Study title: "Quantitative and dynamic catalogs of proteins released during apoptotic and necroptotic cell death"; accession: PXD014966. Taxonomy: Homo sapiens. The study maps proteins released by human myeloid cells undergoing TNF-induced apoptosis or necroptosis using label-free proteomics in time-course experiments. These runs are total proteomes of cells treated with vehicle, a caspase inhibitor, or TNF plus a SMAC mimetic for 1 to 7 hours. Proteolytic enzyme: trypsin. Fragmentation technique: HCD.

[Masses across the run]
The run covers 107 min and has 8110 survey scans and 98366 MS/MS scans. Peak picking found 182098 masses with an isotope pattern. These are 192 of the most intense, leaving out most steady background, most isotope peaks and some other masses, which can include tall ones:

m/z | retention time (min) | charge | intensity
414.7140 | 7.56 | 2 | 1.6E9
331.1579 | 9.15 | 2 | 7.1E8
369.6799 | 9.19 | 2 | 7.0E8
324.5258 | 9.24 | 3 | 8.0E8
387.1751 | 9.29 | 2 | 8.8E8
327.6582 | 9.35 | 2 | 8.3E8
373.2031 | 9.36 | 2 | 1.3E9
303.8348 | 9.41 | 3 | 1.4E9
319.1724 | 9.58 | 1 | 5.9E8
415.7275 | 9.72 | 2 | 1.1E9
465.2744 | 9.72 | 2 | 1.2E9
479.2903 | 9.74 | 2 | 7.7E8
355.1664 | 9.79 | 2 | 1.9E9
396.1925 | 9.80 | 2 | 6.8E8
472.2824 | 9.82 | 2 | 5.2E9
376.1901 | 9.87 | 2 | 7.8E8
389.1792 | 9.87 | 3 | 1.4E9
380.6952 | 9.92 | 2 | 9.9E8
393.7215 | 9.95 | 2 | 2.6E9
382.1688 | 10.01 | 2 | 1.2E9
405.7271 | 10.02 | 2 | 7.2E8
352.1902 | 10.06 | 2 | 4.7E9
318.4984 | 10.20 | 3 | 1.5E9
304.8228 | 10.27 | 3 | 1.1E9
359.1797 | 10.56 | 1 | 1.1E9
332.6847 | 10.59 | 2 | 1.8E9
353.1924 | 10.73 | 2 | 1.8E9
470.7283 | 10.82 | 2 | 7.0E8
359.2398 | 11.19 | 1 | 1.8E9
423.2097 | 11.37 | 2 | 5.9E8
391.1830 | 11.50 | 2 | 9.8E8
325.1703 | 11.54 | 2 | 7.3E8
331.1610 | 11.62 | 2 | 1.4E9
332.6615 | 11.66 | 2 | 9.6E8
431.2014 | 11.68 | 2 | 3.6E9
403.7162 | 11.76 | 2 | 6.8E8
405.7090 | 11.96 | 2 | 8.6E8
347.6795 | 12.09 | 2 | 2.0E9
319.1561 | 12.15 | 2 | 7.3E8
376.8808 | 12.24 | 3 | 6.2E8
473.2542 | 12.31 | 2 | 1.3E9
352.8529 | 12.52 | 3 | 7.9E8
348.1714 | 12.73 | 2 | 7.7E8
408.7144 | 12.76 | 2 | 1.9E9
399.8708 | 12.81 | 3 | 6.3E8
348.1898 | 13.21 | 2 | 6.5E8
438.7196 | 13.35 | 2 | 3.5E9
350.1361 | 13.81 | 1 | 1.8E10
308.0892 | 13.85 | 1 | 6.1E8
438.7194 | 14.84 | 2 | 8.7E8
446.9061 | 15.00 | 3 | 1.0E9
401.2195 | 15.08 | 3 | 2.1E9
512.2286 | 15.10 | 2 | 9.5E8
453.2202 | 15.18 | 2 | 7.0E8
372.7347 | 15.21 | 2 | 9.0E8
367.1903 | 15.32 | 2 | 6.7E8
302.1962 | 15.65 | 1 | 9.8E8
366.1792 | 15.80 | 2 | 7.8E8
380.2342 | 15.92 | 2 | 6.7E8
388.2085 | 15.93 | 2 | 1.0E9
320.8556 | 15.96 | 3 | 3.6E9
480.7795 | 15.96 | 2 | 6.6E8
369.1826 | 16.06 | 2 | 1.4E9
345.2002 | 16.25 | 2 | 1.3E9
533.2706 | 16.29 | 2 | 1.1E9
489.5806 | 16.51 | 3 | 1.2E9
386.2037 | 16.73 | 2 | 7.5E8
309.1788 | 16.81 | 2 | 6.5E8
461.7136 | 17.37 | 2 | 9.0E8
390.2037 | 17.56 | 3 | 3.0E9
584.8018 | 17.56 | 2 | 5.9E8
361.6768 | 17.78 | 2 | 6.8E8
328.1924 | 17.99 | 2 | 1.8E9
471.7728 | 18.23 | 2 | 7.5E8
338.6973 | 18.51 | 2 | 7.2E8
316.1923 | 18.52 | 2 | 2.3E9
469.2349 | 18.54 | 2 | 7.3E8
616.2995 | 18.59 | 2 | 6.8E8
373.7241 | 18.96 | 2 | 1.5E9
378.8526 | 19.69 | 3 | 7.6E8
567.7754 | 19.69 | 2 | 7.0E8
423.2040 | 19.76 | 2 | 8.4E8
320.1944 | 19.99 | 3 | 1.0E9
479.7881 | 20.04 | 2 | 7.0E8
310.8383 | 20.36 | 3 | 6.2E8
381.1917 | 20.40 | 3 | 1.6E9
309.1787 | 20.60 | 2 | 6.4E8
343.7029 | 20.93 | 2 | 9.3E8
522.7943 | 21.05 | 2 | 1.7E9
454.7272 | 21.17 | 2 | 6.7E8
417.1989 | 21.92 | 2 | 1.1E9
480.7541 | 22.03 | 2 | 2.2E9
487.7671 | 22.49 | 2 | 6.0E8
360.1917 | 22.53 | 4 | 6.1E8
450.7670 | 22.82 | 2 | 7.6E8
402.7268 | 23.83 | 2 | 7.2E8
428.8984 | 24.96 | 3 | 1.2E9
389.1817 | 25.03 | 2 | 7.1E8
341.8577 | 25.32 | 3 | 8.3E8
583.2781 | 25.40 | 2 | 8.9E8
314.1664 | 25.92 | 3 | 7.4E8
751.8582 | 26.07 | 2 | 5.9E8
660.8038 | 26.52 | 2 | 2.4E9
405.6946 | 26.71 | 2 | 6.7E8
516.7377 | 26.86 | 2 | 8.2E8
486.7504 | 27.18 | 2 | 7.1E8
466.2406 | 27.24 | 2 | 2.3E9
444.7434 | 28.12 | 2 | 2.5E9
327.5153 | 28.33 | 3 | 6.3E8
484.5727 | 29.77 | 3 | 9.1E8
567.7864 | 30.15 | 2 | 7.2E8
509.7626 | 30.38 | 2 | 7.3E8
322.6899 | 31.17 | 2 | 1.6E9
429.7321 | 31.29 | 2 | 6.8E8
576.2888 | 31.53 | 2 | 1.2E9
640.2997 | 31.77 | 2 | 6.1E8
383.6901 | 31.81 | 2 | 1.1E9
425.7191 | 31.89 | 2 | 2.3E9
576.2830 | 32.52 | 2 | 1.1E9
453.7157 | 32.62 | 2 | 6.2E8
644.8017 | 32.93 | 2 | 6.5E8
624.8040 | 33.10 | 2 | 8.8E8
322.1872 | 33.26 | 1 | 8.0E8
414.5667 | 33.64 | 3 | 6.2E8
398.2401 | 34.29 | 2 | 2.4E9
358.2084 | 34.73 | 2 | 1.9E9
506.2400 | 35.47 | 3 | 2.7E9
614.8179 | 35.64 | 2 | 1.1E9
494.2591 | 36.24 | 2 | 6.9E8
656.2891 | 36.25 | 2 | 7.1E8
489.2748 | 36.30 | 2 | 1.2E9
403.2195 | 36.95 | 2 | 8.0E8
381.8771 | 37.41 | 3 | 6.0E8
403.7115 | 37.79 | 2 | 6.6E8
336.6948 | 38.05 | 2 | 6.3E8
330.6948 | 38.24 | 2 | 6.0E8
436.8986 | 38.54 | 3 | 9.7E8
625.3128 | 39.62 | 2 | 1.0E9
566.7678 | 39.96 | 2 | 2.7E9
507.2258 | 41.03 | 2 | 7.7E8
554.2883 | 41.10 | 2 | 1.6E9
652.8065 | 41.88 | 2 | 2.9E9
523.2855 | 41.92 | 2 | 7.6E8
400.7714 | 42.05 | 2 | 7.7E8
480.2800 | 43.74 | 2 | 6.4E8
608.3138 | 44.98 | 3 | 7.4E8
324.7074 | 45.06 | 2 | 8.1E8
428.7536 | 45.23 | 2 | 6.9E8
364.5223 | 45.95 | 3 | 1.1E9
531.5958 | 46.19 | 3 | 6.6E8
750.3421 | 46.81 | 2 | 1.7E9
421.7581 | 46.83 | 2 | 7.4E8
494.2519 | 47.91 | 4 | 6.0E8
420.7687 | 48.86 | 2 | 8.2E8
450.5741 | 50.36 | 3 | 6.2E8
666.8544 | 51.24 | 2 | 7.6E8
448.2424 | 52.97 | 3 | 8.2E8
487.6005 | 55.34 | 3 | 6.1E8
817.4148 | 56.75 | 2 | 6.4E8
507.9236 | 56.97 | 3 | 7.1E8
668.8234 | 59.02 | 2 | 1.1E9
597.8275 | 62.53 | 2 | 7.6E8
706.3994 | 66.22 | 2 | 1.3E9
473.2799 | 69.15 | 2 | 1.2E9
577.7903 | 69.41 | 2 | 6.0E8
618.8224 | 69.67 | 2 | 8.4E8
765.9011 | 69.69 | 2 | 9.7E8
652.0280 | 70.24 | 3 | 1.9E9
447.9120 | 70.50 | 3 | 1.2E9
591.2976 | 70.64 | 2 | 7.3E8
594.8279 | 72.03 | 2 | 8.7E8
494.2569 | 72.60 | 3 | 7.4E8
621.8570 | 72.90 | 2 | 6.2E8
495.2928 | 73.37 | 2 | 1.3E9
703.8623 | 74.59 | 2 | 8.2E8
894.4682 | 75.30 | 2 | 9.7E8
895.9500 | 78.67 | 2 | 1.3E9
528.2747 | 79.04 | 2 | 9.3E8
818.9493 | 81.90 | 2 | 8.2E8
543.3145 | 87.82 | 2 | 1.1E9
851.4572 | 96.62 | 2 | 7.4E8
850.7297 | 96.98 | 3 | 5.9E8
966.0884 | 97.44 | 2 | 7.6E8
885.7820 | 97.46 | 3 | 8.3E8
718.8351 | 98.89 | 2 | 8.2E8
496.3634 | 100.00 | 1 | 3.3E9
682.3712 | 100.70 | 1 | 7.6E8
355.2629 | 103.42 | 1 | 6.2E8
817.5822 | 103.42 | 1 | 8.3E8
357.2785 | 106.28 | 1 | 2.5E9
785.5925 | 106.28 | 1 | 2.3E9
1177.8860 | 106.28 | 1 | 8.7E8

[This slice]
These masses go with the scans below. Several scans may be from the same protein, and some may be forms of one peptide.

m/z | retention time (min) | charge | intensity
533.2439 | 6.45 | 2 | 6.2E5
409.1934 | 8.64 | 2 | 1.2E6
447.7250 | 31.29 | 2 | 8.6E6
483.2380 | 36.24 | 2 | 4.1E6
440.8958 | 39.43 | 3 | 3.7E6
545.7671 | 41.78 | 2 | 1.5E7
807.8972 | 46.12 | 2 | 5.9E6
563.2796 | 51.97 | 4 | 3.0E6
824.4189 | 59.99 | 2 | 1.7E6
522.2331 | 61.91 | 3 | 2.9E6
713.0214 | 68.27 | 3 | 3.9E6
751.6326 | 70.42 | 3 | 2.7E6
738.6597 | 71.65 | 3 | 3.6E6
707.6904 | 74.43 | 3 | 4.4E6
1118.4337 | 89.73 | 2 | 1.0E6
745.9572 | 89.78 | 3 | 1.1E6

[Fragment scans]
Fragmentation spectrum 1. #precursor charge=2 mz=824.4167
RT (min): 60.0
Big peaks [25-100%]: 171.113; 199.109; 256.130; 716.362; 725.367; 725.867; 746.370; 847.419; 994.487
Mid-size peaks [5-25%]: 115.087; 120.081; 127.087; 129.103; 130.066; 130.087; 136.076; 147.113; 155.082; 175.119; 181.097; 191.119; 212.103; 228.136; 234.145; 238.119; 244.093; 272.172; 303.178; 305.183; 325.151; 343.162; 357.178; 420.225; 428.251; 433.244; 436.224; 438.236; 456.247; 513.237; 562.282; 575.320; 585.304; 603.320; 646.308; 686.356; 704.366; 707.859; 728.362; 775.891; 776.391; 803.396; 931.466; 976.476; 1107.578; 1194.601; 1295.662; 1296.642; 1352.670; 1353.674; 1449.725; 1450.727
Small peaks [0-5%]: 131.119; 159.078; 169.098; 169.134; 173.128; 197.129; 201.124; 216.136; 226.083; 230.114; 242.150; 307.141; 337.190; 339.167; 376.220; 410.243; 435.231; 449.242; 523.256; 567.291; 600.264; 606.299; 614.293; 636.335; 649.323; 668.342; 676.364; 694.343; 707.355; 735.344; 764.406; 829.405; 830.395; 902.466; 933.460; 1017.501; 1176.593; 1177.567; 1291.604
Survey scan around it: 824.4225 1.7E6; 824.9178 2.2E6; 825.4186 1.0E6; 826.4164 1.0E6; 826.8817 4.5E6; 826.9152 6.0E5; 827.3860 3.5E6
Top hit: PTPGTSLFTPSEGAASK, 99%
Fragment matches: y8 = 746.370, y15^2+ 13C = 725.867, y15^2+ = 725.367, y10 = 994.487, y9 = 847.419, y15-H2O^2+ = 716.362, a2 = 171.113, int TPG = 256.130, b2 = 199.109, y12 = 1194.601, y1-H2O = 129.103, y15 13C = 1450.727, y2 = 234.145, y1 = 147.113, int PG = 155.082, y11 = 1107.578, int PGTSL = 456.247, imm. F = 120.081, y15 = 1449.725, int TPG-H2O = 238.119, y5 = 433.244, int PGTSLF = 603.320, int PGTS = 343.162, y3 = 305.183, y16^2+ 13C = 776.391, y16^2+ = 775.891, b2-H2O = 181.097, y1-NH3 = 130.087, y14 13C = 1353.674, y13 = 1295.662, int AAS-H2O = 212.103, y10-H2O = 976.476, y14 = 1352.670, y8-H2O = 728.362, y6 = 562.282, int TPGT = 357.178, int PG-CO = 127.087, b5-H2O = 436.224, y9-H2O = 829.405, y4 = 376.220, int GT = 159.078, y12-NH3 = 1177.567, y12-H2O = 1176.593, y7 = 649.323, b6-H2O = 523.256, int TSLF = 449.242, int SL-CO = 173.128, int AAS = 230.114, int SL = 201.124, b7-H2O = 636.335, b9 = 902.466, y9-NH3 = 830.395, y2-H2O = 216.136

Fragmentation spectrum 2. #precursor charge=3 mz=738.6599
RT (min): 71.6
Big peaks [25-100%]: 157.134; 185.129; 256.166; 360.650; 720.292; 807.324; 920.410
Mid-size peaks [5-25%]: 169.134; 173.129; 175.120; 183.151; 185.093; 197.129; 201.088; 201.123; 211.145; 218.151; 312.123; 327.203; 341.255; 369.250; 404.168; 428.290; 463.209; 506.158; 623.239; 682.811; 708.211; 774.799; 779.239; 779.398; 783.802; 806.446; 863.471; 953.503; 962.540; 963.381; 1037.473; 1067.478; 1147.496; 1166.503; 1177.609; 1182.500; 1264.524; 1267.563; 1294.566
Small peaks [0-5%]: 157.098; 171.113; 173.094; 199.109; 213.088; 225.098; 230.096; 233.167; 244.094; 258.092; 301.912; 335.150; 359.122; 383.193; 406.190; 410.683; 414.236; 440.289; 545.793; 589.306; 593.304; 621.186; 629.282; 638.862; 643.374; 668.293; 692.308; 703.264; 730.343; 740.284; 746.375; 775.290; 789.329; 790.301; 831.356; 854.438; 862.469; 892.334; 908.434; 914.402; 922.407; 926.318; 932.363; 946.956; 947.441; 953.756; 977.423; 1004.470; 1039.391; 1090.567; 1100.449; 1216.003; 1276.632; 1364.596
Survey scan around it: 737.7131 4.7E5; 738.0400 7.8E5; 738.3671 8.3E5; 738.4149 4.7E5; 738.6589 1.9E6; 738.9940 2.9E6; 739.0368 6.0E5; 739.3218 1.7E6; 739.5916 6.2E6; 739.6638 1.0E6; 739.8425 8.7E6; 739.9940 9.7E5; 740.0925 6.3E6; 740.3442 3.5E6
Top hit: AIAIASDM(+15.99)QDDFISPC(+57.02)GAC(+57.02)R, 99%
Fragment matches: y7 = 807.324, y6 = 720.292, y6^2+ = 360.650, b3 = 256.166, y8 = 920.410, b2 = 185.129, a2 = 157.134, y5 = 623.239, y4 = 463.209, b11 = 1147.496, y7^2+ = 404.168, y1 = 175.120, int IS = 201.123, b4 = 369.250, y10 = 1182.500, a4 = 341.255, y9 = 1067.478, b12 = 1294.566, int IS-CO = 173.129, y5^2+ = 312.123, int DM(+15.99)QD = 506.158, int SP = 185.093, y2 = 335.150, int SP-CO = 157.098, y7-NH3 = 790.301, b5 = 440.289, y6-NH3 = 703.264, int PC(+57.02) = 258.092, int QDD = 359.122, y3 = 406.190, int QD = 244.094, int PC(+57.02)-CO = 230.096

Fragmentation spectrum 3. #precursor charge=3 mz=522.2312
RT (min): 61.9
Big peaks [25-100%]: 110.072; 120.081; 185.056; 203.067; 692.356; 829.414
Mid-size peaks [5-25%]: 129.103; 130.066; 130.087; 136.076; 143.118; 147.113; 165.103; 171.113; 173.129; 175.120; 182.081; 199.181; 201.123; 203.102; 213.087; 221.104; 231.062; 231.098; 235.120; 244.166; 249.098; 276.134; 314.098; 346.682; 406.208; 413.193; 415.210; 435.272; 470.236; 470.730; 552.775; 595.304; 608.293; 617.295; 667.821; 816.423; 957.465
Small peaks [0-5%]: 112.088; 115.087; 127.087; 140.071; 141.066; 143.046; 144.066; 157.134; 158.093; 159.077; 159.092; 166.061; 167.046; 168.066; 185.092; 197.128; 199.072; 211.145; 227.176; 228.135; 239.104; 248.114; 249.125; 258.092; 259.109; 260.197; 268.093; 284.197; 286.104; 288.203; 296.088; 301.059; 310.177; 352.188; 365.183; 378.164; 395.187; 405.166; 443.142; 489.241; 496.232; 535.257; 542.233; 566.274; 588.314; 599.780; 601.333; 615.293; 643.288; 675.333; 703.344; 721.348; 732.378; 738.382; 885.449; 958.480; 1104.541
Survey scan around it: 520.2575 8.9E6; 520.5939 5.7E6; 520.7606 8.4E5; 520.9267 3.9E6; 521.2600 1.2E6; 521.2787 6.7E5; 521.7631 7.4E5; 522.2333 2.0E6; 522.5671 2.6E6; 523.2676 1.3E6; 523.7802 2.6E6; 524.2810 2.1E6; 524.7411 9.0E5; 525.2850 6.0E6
Top hit: DDTEFQHPC(+57.02)FLR, 99%
Fragment matches: y5 = 692.356, imm. H = 110.072, imm. F = 120.081, y6 = 829.414, a2 = 203.067, b2 = 231.062, y1 = 175.120, y6^2+ = 415.210, y5^2+ = 346.682, y8^2+ = 552.775, y4 = 595.304, int HP = 235.120, int TE-CO = 203.102, y7-NH3^2+ = 470.730, int FQH = 413.193, int TE = 231.098, y9-H2O^2+ = 608.293, b3-H2O = 314.098, y10^2+ = 667.821, y9^2+ = 617.295, int TE-H2O = 213.087, int FQ = 276.134, y3 = 435.272, y7 = 957.465, y5-NH3 = 675.333, y2 = 288.203, int PC(+57.02) = 258.092, y8 = 1104.541, y1-NH3 = 158.093, int TEF = 378.164, b4-H2O = 443.142, int EFQH = 542.233, imm. R-NH3 = 112.088

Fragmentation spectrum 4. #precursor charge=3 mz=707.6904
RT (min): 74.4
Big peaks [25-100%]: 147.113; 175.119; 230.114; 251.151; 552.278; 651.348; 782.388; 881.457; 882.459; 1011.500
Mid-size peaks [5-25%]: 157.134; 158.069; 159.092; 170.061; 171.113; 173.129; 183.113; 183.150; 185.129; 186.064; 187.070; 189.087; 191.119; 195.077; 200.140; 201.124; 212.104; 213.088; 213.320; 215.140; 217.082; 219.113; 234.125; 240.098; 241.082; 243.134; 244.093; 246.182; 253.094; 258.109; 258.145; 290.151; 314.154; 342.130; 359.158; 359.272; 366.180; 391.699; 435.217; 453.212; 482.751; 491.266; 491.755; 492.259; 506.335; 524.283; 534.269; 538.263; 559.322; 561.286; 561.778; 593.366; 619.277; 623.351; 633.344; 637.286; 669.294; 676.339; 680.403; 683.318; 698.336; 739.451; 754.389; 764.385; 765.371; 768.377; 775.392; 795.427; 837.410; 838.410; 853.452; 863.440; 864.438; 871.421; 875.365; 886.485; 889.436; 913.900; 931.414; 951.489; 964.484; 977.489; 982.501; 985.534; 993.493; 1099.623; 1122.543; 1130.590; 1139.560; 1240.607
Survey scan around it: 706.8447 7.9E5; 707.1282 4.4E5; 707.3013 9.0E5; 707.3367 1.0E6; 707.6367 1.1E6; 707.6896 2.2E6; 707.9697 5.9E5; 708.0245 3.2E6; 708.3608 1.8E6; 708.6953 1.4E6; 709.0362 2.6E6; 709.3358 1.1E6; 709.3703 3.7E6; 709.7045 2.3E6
Top hit: LHDSVVMVTQESDSSFLVK, 99%
Fragment matches: b7 = 782.388, y8 = 882.459, b6 = 651.348, y9 = 1011.500, int TQ = 230.114, y1 = 147.113, b8 = 881.457, b5 = 552.278, b2 = 251.151, y6 = 680.403, y10-NH3 = 1122.543, y2 = 246.182, y11 = 1240.607, y7 = 795.427, y10 = 1139.560, b5-H2O = 534.269, int VT = 201.124, int VT-CO = 173.129, y9-H2O = 993.493, int TQE = 359.158, int ES = 217.082, int QE = 258.109, b7-H2O = 764.385, int VT-H2O = 183.113, b3 = 366.180, y5 = 593.366, a7 = 754.389, int TQ-H2O = 212.104, int HD = 253.094, y4 = 506.335, b9 = 982.501, b7^2+ = 391.699, a5 = 524.283, b8-H2O = 863.440, b4 = 453.212, a6 = 623.351, int QE-H2O = 240.098, b9^2+ 13C = 492.259, b9^2+ = 491.755, b9-H2O^2+ = 482.751, int ES-CO = 189.087

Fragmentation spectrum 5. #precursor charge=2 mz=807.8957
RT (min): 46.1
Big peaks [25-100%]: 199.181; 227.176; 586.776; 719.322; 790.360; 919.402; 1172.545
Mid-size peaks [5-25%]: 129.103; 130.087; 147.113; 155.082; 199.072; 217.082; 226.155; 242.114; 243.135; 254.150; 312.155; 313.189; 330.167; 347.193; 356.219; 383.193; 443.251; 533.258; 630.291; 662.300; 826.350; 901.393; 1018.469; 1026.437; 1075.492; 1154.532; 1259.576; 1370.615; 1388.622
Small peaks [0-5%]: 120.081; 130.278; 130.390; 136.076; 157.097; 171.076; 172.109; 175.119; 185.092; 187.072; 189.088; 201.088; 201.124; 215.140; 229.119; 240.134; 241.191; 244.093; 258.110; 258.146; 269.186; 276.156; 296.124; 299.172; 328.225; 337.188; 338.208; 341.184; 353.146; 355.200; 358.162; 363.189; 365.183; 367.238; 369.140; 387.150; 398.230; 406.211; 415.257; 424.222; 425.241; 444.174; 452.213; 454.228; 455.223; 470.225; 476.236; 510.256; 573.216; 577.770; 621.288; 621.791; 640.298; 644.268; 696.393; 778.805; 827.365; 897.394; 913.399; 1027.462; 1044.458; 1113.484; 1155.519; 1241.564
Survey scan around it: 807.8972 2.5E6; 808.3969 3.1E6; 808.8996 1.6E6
Top hit: LLESPGVEAGEGEAEK, 99%
Fragment matches: a2 = 199.181, y12 = 1172.545, b2 = 227.176, y12^2+ = 586.776, y9 = 919.402, y8 = 790.360, y7 = 719.322, y11 = 1075.492, y13 = 1259.576, y5 = 533.258, b3 = 356.219, y14 = 1388.622, y13^2+ = 630.291, y3-NH3 = 330.167, b4 = 443.251, int PGVE = 383.193, int PG = 155.082, int ES = 217.082, int ES-H2O = 199.072, y3 = 347.193, y10 = 1018.469, y1 = 147.113, y1-H2O = 129.103, int LE = 243.135, int PGV = 254.150, y9-H2O = 901.393, y6 = 662.300, y14-H2O = 1370.615, y12-H2O = 1154.532, int SPG = 242.114, y1-NH3 = 130.087, y2 = 276.156, int PGVEA = 454.228, y2-H2O = 258.146, int GV = 157.097, b4-H2O = 425.241, int SPGV = 341.184, int ES-CO = 189.088, y12-NH3 = 1155.519, b7 = 696.393, int SP = 185.092, int VE-CO = 201.124, int LE-CO = 215.140, b3-H2O = 338.208, int GE = 187.072, y13-H2O = 1241.564, y13-H2O^2+ 13C = 621.791, int EAG = 258.110, a4 = 415.257, y13-H2O^2+ = 621.288, y4 = 476.236, y12-H2O^2+ = 577.770, int EA = 201.088, int EAGE = 387.150, int GEG = 244.093, a3 = 328.225, int VE = 229.119

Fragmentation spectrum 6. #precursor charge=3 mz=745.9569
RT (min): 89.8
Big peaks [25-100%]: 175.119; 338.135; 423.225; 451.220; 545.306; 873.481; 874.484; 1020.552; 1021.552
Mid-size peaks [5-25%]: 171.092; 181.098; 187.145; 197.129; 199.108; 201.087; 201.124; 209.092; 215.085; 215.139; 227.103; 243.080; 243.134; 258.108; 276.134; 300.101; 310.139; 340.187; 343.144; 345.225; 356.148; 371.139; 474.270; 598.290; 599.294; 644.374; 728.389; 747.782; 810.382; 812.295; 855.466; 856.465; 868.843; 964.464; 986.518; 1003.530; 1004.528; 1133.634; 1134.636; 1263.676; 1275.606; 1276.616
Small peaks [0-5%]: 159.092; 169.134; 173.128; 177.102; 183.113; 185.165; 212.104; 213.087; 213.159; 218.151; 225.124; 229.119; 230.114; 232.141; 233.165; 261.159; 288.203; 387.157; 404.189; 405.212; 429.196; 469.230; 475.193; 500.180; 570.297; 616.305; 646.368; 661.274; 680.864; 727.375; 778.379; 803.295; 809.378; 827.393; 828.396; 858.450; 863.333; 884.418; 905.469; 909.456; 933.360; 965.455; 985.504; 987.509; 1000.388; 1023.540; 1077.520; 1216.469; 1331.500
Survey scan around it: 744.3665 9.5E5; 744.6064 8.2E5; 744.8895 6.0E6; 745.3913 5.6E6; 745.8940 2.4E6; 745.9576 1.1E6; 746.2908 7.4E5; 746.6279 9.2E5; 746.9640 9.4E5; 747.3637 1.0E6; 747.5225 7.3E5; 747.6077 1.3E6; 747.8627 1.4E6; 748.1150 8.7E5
Top hit: C(+39.99)VGAELEYDSEHSDWHGFD, 75%
Fragment matches: y3 = 338.135, b3 = 300.101, b4 = 371.139, a2 = 215.085, y12^2+ = 747.782, a4 = 343.144, y13^2+ = 812.295, y14^2+ = 868.843, b2 = 243.080, y8 = 1000.388, imm. W = 159.092, y5 = 661.274, y13-H2O^2+ = 803.295, y4 = 475.193, y7 = 863.333, b5 = 500.180, y15^2+ = 933.360, y10 = 1216.469, y11 = 1331.500

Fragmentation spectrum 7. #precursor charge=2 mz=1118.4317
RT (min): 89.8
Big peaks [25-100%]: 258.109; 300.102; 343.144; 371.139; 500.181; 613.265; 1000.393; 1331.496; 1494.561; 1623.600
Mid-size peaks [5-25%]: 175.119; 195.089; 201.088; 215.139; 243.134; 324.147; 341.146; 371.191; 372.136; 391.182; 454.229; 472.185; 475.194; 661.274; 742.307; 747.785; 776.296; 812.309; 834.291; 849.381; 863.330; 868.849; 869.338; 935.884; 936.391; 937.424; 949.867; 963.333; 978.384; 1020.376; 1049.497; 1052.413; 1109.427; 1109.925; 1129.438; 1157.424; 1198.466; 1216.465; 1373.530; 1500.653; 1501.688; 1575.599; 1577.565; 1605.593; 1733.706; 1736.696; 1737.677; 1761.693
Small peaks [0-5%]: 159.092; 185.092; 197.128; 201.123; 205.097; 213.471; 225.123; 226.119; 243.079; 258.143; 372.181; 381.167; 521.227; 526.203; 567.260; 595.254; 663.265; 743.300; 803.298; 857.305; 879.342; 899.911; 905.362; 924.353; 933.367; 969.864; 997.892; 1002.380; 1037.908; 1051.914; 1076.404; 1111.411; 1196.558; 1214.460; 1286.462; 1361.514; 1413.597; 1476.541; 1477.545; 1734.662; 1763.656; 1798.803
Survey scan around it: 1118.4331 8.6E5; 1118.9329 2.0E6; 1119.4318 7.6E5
Top hit: C(+39.99)VGAELEYDSEHSDWHGFD, 75%
Fragment matches: b4 = 371.139, b5 = 500.181, b3 = 300.102, y12 = 1494.561, b6 = 613.265, a4 = 343.144, int GAE = 258.109, y11 = 1331.496, y8 = 1000.393, y13 = 1623.600, y10 = 1216.465, y4 = 475.194, y5 = 661.274, y7 = 863.330, b7 = 742.307, b14 = 1575.599, int AE = 201.088, int WH = 324.147, int EL = 243.134, precursor-NH3^2+ = 1109.925, y14 = 1736.696, y6 = 776.296, b17^2+ = 978.384, y9 = 1129.438, b15 = 1761.693, y13-H2O = 1605.593, b18^2+ 13C = 1052.413, b16^2+ = 949.867, y12^2+ = 747.785, y13^2+ = 812.309, int HG = 195.089, precursor-H2O^2+ = 1109.427, y14^2+ = 868.849, y10-H2O = 1198.466, b12 = 1373.530, int GAEL = 371.191, int EL-CO = 215.139, a5 = 472.185, int HSDW = 526.203, y12-H2O 13C = 1477.545, int EL-H2O = 225.123, imm. W = 159.092, y15^2+ = 933.367, int GF = 205.097, b18^2+ = 1051.914, y12-H2O = 1476.541, y15-H2O^2+ = 924.353, int LEYD = 521.227, y13-H2O^2+ = 803.298, b9-H2O = 1002.380, int WHG = 381.167, b6-H2O = 595.254, b2 = 243.079, b8 = 905.362, y9-H2O = 1111.411

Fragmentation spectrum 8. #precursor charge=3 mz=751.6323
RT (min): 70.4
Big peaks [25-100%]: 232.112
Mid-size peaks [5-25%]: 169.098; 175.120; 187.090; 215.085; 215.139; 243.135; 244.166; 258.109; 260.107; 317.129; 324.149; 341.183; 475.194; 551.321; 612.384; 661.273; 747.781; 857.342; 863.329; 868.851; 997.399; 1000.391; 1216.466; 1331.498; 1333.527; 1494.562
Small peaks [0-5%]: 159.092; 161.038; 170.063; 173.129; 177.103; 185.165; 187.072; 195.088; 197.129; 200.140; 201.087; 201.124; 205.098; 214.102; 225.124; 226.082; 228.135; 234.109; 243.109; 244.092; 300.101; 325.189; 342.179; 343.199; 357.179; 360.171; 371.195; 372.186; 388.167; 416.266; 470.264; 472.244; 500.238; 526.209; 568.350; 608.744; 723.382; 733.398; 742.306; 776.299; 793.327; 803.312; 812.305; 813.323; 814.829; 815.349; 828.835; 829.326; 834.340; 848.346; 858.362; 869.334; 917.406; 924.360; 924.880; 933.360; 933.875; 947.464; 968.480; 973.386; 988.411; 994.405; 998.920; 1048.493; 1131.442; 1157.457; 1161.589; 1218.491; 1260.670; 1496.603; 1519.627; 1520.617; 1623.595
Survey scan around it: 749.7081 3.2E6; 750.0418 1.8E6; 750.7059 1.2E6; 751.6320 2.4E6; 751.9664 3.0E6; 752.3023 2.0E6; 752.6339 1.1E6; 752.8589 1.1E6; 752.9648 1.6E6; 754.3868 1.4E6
Top hit: C(+57.02)VGAELEYDSEHSDWHGFD, 99%
Fragment matches: a2 = 232.112, b2 = 260.107, int GAE = 258.109, b3 = 317.129, y17^2+ = 997.399, y8 = 1000.391, y4 = 475.194, y10 = 1216.466, y12 = 1494.562, y11 = 1331.498, int EL = 243.135, y7 = 863.329, y5 = 661.273, int EL-CO = 215.139, y12^2+ = 747.781, int WH = 324.149, y14^2+ = 868.851, int VGAE = 357.179, y13 = 1623.595, int GAEL = 371.195, int GF-CO = 177.103, int VGA = 228.135, int AE = 201.087, y13^2+ = 812.305, imm. W = 159.092, y15^2+ = 933.360, y6 = 776.299, y15-H2O^2+ = 924.360, int GF = 205.098, b4 = 388.167, int HG = 195.088, a4 = 360.171, y13-H2O^2+ = 803.312, y10^2+ = 608.744, int HSDW = 526.209, int EL-H2O = 225.124

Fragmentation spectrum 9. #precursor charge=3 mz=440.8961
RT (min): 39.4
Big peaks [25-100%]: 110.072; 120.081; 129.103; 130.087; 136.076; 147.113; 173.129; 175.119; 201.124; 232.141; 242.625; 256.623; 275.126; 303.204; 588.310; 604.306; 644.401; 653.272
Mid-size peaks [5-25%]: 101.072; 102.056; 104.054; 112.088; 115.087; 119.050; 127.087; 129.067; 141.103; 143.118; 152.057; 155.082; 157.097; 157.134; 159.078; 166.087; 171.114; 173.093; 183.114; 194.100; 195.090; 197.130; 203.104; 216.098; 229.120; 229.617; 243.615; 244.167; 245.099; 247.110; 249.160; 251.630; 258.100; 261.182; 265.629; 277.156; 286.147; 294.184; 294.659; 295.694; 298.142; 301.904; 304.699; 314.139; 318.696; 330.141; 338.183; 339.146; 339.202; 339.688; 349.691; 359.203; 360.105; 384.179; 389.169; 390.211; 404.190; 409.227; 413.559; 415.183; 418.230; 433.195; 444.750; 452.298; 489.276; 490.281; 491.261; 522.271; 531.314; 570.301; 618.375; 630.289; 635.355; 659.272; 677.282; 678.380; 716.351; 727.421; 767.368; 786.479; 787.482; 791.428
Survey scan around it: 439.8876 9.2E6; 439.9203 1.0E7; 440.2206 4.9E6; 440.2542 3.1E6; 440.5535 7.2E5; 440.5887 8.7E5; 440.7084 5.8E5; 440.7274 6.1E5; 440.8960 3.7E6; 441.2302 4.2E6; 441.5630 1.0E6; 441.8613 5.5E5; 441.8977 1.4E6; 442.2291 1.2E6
Top hit: HHGTPM(+15.99)LLDGVK, 99%
Fragment matches: y1-H2O = 129.103, y1 = 147.113, imm. H = 110.072, b5-H2O^2+ = 256.623, y6 = 644.401, y1-NH3 = 130.087, y3 = 303.204, b2 = 275.126, b4-H2O = 415.183, y5 = 531.314, y4 = 418.230, b4 = 433.195, b6-H2O^2+ = 330.141, b6^2+ = 339.146, b5^2+ = 265.629, b6 = 677.282, b3-H2O = 314.139, b6-H2O = 659.272, y8^2+ = 444.750, imm. M = 104.054, y7 = 791.428

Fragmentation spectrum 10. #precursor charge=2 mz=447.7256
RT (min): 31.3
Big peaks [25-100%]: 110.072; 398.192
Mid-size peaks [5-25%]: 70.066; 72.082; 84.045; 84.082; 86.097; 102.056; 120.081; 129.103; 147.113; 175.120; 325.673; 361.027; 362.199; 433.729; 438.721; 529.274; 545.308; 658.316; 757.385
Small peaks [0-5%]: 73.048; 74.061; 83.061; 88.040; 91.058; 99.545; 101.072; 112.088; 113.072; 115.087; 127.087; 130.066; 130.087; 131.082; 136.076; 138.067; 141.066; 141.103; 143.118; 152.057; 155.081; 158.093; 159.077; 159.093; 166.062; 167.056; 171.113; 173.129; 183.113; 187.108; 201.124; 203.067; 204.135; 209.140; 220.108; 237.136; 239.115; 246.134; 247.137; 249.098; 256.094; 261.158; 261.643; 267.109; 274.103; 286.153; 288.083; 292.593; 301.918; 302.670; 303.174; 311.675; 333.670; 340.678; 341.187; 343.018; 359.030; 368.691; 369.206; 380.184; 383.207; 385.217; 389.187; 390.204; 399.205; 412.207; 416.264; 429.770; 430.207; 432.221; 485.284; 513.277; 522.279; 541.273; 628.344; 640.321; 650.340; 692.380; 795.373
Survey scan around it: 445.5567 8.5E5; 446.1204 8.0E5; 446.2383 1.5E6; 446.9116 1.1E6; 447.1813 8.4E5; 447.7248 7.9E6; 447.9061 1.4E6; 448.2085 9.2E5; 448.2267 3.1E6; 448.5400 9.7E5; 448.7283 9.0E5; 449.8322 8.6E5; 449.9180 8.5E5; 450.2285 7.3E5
Top hit: HEVTHSGK, 95%
Fragment matches: imm. H = 110.072, imm. V = 72.082, imm. K-NH3 = 84.082, y5 = 529.274, y1-H2O = 129.103, imm. E-H2O = 84.045, y7 = 757.385, imm. E = 102.056, y1 = 147.113, precursor-H2O^2+ = 438.721, y6 = 628.344, y1-NH3 = 130.087, b2 = 267.109, imm. T = 74.061, y2-NH3 = 187.108, y2 = 204.135, a2 = 239.115, b2-H2O = 249.098

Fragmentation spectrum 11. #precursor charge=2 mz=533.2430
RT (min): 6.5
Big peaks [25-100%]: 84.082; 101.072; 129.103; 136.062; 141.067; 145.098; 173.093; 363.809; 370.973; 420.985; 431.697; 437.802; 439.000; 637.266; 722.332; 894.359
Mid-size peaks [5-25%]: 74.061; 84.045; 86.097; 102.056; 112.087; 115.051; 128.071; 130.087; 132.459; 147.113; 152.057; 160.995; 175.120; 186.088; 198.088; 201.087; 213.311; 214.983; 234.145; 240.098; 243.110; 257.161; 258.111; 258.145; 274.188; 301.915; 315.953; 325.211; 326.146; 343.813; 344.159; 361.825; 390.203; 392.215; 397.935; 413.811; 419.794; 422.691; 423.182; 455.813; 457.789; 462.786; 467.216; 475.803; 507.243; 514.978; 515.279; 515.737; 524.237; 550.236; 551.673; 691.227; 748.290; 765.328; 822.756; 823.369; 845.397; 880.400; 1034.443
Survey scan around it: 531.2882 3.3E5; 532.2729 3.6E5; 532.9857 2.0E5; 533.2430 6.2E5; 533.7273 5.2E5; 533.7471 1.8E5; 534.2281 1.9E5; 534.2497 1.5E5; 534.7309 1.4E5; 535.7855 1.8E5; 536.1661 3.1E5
Top hit: GGAGTSQDGTSK, 99%
Fragment matches: imm. K-NH3 = 84.082, y9-H2O^2+ = 431.697, y7 = 722.332, y1-H2O = 129.103, imm. Q = 101.072, y1 = 147.113, b3 = 186.088, y9 = 880.400, y4 = 392.215, imm. T = 74.061, y2 = 234.145, y10-H2O^2+ = 467.216, b5-H2O = 326.146, precursor-H2O^2+ = 524.237, imm. Q-NH3 = 84.045, b2 = 115.051, y5 = 507.243, b5 = 344.159, y1-NH3 = 130.087, b4 = 243.110

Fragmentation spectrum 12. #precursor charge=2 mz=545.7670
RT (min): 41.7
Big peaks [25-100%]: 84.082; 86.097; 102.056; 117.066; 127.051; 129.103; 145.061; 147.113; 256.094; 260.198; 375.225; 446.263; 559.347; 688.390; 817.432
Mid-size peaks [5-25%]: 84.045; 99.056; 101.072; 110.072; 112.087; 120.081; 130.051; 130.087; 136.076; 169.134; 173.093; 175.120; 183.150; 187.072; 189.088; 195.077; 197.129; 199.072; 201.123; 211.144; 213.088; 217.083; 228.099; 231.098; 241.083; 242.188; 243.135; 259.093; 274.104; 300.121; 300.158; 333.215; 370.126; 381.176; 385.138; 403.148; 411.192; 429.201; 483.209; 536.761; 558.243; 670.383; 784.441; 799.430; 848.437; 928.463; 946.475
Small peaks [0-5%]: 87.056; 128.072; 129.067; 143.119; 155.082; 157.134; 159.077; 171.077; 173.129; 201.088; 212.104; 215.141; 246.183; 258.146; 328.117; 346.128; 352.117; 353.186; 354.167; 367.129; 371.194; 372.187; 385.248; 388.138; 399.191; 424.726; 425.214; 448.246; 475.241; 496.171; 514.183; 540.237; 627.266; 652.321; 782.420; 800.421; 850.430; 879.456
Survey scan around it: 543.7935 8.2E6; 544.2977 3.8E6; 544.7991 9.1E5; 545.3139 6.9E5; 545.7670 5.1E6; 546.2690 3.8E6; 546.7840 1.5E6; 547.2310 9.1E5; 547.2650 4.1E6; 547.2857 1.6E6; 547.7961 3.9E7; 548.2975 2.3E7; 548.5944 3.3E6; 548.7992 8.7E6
Top hit: GSEEELADIK, 99%
Fragment matches: y1-H2O = 129.103, imm. L/I = 86.097, imm. E = 102.056, y2 = 260.198, y1 = 147.113, y4 = 446.263, b2 = 145.061, imm. K-NH3 = 84.082, y7 = 817.432, b3-H2O = 256.094, y6 = 688.390, y5 = 559.347, b2-H2O = 127.051, a2 = 117.066, y3 = 375.225, imm. E-H2O = 84.045, y1-NH3 = 130.087, int EE-H2O = 241.083, int EE = 259.093, int LAD = 300.158, int EEE-H2O = 370.126, int SE = 217.083, int SE-H2O = 199.072, int SE-CO = 189.088, y8 = 946.475, y2-H2O = 242.188, y6-H2O = 670.383, b4-H2O = 385.138, int ELAD = 429.201, b3 = 274.104, int EE-CO = 231.098, y8-H2O = 928.463, b4 = 403.148, int AD = 187.072, precursor-H2O^2+ = 536.761, int EL = 243.135, int EEE = 388.138, b5-H2O = 514.183, int EL-CO = 215.141, int SEE = 346.128, int AD-CO = 159.077, int SEE-H2O = 328.117, b6-H2O = 627.266

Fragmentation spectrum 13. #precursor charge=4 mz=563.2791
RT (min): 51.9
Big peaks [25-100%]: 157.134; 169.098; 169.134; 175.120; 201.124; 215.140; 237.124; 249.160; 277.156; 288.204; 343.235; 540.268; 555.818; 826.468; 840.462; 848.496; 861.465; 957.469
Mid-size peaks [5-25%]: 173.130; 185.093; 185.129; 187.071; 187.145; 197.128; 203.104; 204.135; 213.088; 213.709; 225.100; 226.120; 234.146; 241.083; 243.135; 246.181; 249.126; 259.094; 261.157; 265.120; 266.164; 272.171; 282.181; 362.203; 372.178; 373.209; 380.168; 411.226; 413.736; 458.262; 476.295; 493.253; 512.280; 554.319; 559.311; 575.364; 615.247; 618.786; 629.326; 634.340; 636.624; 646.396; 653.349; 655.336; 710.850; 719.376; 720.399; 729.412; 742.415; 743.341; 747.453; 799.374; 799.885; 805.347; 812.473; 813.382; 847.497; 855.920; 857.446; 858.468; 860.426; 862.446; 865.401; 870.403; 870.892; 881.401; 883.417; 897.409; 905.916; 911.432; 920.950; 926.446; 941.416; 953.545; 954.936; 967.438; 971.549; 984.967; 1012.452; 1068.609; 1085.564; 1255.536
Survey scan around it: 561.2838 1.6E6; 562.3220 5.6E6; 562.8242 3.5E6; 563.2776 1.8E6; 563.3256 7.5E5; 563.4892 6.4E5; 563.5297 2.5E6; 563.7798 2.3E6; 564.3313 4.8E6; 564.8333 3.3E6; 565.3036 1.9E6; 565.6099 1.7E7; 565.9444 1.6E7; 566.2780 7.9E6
Top hit: PAIEEIC(+57.02)QSHKPC(+57.02)EIDPVK, 99%
Fragment matches: y3 = 343.235, b2 = 169.098, y8 = 957.469, b5 = 540.268, int PC(+57.02)EID = 615.247, b6 = 653.349, b3 = 282.181, y5-NH3 = 554.319, b4 = 411.226, y16^2+ = 984.967, y11^2+ = 655.336, y13^2+ = 799.374, y2 = 246.181, b16^3+ = 636.624, int IEE = 372.178, y12-NH3^2+ = 710.850, y14^2+ = 855.920, y15-H2O^2+ = 911.432, y9 = 1085.564, y4 = 458.262, b7 = 813.382, y7 = 860.426

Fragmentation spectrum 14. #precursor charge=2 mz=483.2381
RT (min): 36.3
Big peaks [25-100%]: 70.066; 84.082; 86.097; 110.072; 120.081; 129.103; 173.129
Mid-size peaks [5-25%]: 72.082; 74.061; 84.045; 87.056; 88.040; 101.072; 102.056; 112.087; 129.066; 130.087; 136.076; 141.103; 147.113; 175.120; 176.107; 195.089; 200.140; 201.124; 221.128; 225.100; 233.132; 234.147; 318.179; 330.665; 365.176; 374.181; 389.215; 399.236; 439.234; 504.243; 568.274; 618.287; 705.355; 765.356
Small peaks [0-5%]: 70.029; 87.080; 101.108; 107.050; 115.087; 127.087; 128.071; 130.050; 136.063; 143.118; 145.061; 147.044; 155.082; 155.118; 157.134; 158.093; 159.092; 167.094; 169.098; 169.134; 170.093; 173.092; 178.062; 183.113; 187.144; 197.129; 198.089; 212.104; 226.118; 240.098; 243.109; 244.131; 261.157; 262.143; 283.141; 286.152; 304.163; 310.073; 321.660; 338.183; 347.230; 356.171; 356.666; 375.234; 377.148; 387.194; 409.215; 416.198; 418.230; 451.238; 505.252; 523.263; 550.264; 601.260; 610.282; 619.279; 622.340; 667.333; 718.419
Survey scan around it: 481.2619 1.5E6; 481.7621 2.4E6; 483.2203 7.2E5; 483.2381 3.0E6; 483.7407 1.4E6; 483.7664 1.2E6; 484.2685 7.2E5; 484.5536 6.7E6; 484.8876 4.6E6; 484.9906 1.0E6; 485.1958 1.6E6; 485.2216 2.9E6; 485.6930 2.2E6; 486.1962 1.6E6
Top hit: SLFNDAGNK, 99%
Fragment matches: imm. L/I = 86.097, a2 = 173.129, imm. F = 120.081, imm. K-NH3 = 84.082, y1-H2O = 129.103, y1 = 147.113, b2 = 201.124, imm. N = 87.056, y7 = 765.356, y1-NH3 = 130.087, y4 = 389.215, imm. D = 88.040, y6 = 618.287, y3 = 318.179, y5 = 504.243, b2-H2O = 183.113, y2 = 261.157, int FND = 377.148, imm. K = 101.108, y2-NH3 = 244.131, y6-NH3 = 601.260, int AGN = 243.109

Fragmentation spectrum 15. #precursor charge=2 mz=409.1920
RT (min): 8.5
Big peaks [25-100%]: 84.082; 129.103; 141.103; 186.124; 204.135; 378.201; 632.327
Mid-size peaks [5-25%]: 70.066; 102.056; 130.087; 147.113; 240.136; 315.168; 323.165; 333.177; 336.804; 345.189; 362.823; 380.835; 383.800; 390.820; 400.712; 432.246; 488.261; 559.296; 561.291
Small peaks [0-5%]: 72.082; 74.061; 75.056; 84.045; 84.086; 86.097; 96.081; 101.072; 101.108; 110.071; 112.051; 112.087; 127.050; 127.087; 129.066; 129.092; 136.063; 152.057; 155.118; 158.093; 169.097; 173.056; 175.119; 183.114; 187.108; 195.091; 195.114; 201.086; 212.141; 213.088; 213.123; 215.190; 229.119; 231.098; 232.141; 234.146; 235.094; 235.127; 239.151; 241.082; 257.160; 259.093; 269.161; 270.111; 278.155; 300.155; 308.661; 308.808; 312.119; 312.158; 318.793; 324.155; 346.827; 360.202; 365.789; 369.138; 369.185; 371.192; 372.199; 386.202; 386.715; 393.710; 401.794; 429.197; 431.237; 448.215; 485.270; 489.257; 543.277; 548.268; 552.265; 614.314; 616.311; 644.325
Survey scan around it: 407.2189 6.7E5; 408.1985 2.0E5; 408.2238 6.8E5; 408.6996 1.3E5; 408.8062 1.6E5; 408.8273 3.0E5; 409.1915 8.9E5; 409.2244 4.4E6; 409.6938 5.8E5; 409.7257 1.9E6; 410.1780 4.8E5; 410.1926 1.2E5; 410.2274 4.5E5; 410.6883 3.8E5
Top hit: EEAGAQGR, 85%
Fragment matches: y5 = 488.261, y6 = 559.296, a1 = 102.056, imm. E-H2O = 84.045, y3 = 360.202, imm. Q = 101.072, b2-H2O = 241.082, y1 = 175.119, y2 = 232.141, y4 = 431.237, imm. R-NH3 = 112.087, a2 = 231.098, b3-H2O = 312.119, b2 = 259.093, b4-H2O = 369.138, y1-NH3 = 158.093

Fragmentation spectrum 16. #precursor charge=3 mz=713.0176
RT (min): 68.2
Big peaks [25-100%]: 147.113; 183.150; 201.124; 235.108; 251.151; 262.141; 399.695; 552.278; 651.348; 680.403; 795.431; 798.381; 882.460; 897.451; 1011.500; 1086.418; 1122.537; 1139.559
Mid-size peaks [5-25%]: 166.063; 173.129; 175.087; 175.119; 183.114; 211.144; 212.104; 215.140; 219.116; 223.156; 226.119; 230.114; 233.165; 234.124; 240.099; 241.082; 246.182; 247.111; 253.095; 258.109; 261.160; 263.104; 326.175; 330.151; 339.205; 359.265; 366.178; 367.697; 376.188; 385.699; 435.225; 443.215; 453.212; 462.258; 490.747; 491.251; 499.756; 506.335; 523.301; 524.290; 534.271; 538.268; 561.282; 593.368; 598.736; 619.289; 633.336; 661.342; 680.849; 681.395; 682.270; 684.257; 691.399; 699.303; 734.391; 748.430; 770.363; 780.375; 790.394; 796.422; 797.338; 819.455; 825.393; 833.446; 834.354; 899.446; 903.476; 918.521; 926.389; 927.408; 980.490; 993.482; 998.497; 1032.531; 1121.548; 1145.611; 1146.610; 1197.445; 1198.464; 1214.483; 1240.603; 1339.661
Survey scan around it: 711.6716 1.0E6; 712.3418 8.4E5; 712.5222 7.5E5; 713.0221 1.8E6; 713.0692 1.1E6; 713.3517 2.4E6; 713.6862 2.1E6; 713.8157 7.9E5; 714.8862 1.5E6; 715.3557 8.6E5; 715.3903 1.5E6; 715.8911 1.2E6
Against scan 4, this peptide measures about 15.98 Da heavier. Recurring here: scan 4's y4, y5, y6, y7, y8, y9, y10 and y11. Shifted by that mass, divided by the ion's charge: that scan's b7 to 798.381, b7^2+ to 399.695, b8 to 897.451, b9 to 998.497, b9^2+ to 499.756.
Top hit: LHDSVVM(+15.99)VTQESDSSFLVK, 90%
Fragment matches: b7 = 798.381, int SF = 235.108, b6 = 651.348, y8 = 882.460, y9 = 1011.500, b2 = 251.151, y10 = 1139.559, y1 = 147.113, b5 = 552.278, b7^2+ = 399.695, y10-NH3 = 1122.537, y6 = 680.403, b8 = 897.451, y7 = 795.431, int VT = 201.124, int TQ = 230.114, y11 = 1240.603, b9^2+ = 499.756, b5-H2O = 534.271, y2 = 246.182, int FL-CO = 233.165, int VM(+15.99) = 247.111, y10-H2O^2+ = 561.282, y3 = 359.265, y9-H2O = 993.482, int VT-CO = 173.129, b9-H2O = 980.490, int QE = 258.109, b6-H2O = 633.336, y5 = 593.368, b3 = 366.178, b9-H2O^2+ 13C = 491.251, y10-H2O = 1121.548, b6^2+ = 326.175, b9-H2O^2+ = 490.747, int FL = 261.160, int TQ-H2O = 212.104, b7-H2O = 780.375, a2 = 223.156, b4 = 453.212, int VT-H2O = 183.114, int VM(+15.99)-CO = 219.116, y12 = 1339.661, int QE-H2O = 240.099, y4 = 506.335, y12-H2O^2+ = 661.342, int SSFL = 435.225, int HD = 253.095, b9 = 998.497

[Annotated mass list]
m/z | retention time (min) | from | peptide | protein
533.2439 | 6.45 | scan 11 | GGAGTSQDGTSK | NXF1
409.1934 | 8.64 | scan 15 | EEAGAQGR | PPP1R18
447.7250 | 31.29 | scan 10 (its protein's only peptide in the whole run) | HEVTHSGK | ZNF844 (rests on one peptide)
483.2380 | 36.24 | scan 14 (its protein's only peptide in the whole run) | SLFNDAGNK | BARD1 (rests on one peptide)
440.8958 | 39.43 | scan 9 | HHGTPM(+15.99)LLDGVK | ADISSP
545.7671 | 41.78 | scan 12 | GSEEELADIK | DNAJC9
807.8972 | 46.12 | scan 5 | LLESPGVEAGEGEAEK | PPP1R18
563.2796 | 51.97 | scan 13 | PAIEEIC(+57.02)QSHKPC(+57.02)EIDPVK | RASA3
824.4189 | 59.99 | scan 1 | PTPGTSLFTPSEGAASK | ZNF609
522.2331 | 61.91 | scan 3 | DDTEFQHPC(+57.02)FLR | HSF1
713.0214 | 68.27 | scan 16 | LHDSVVM(+15.99)VTQESDSSFLVK | ADISSP
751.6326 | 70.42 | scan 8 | C(+57.02)VGAELEYDSEHSDWHGFD | ADISSP
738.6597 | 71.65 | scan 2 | AIAIASDM(+15.99)QDDFISPC(+57.02)GAC(+57.02)R | CDA
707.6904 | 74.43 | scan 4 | LHDSVVMVTQESDSSFLVK | ADISSP
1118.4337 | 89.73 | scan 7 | C(+39.99)VGAELEYDSEHSDWHGFD (uncertain) | ADISSP, if the peptide is right
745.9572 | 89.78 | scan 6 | C(+39.99)VGAELEYDSEHSDWHGFD (uncertain) | ADISSP, if the peptide is right

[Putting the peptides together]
- Scans 4, 8, 9 and 16: 3 peptides of Adipose-secreted signaling protein (ADISSP, Q9GZN8). These scans cover residues 36-54 and 144-174 of its 174 residues. Scans 6 and 7 may belong here too.
- Scans 5 and 15: 2 peptides of Phostensin (PPP1R18, Q6NYC8). These scans cover residues 365-388 of its 613 residues.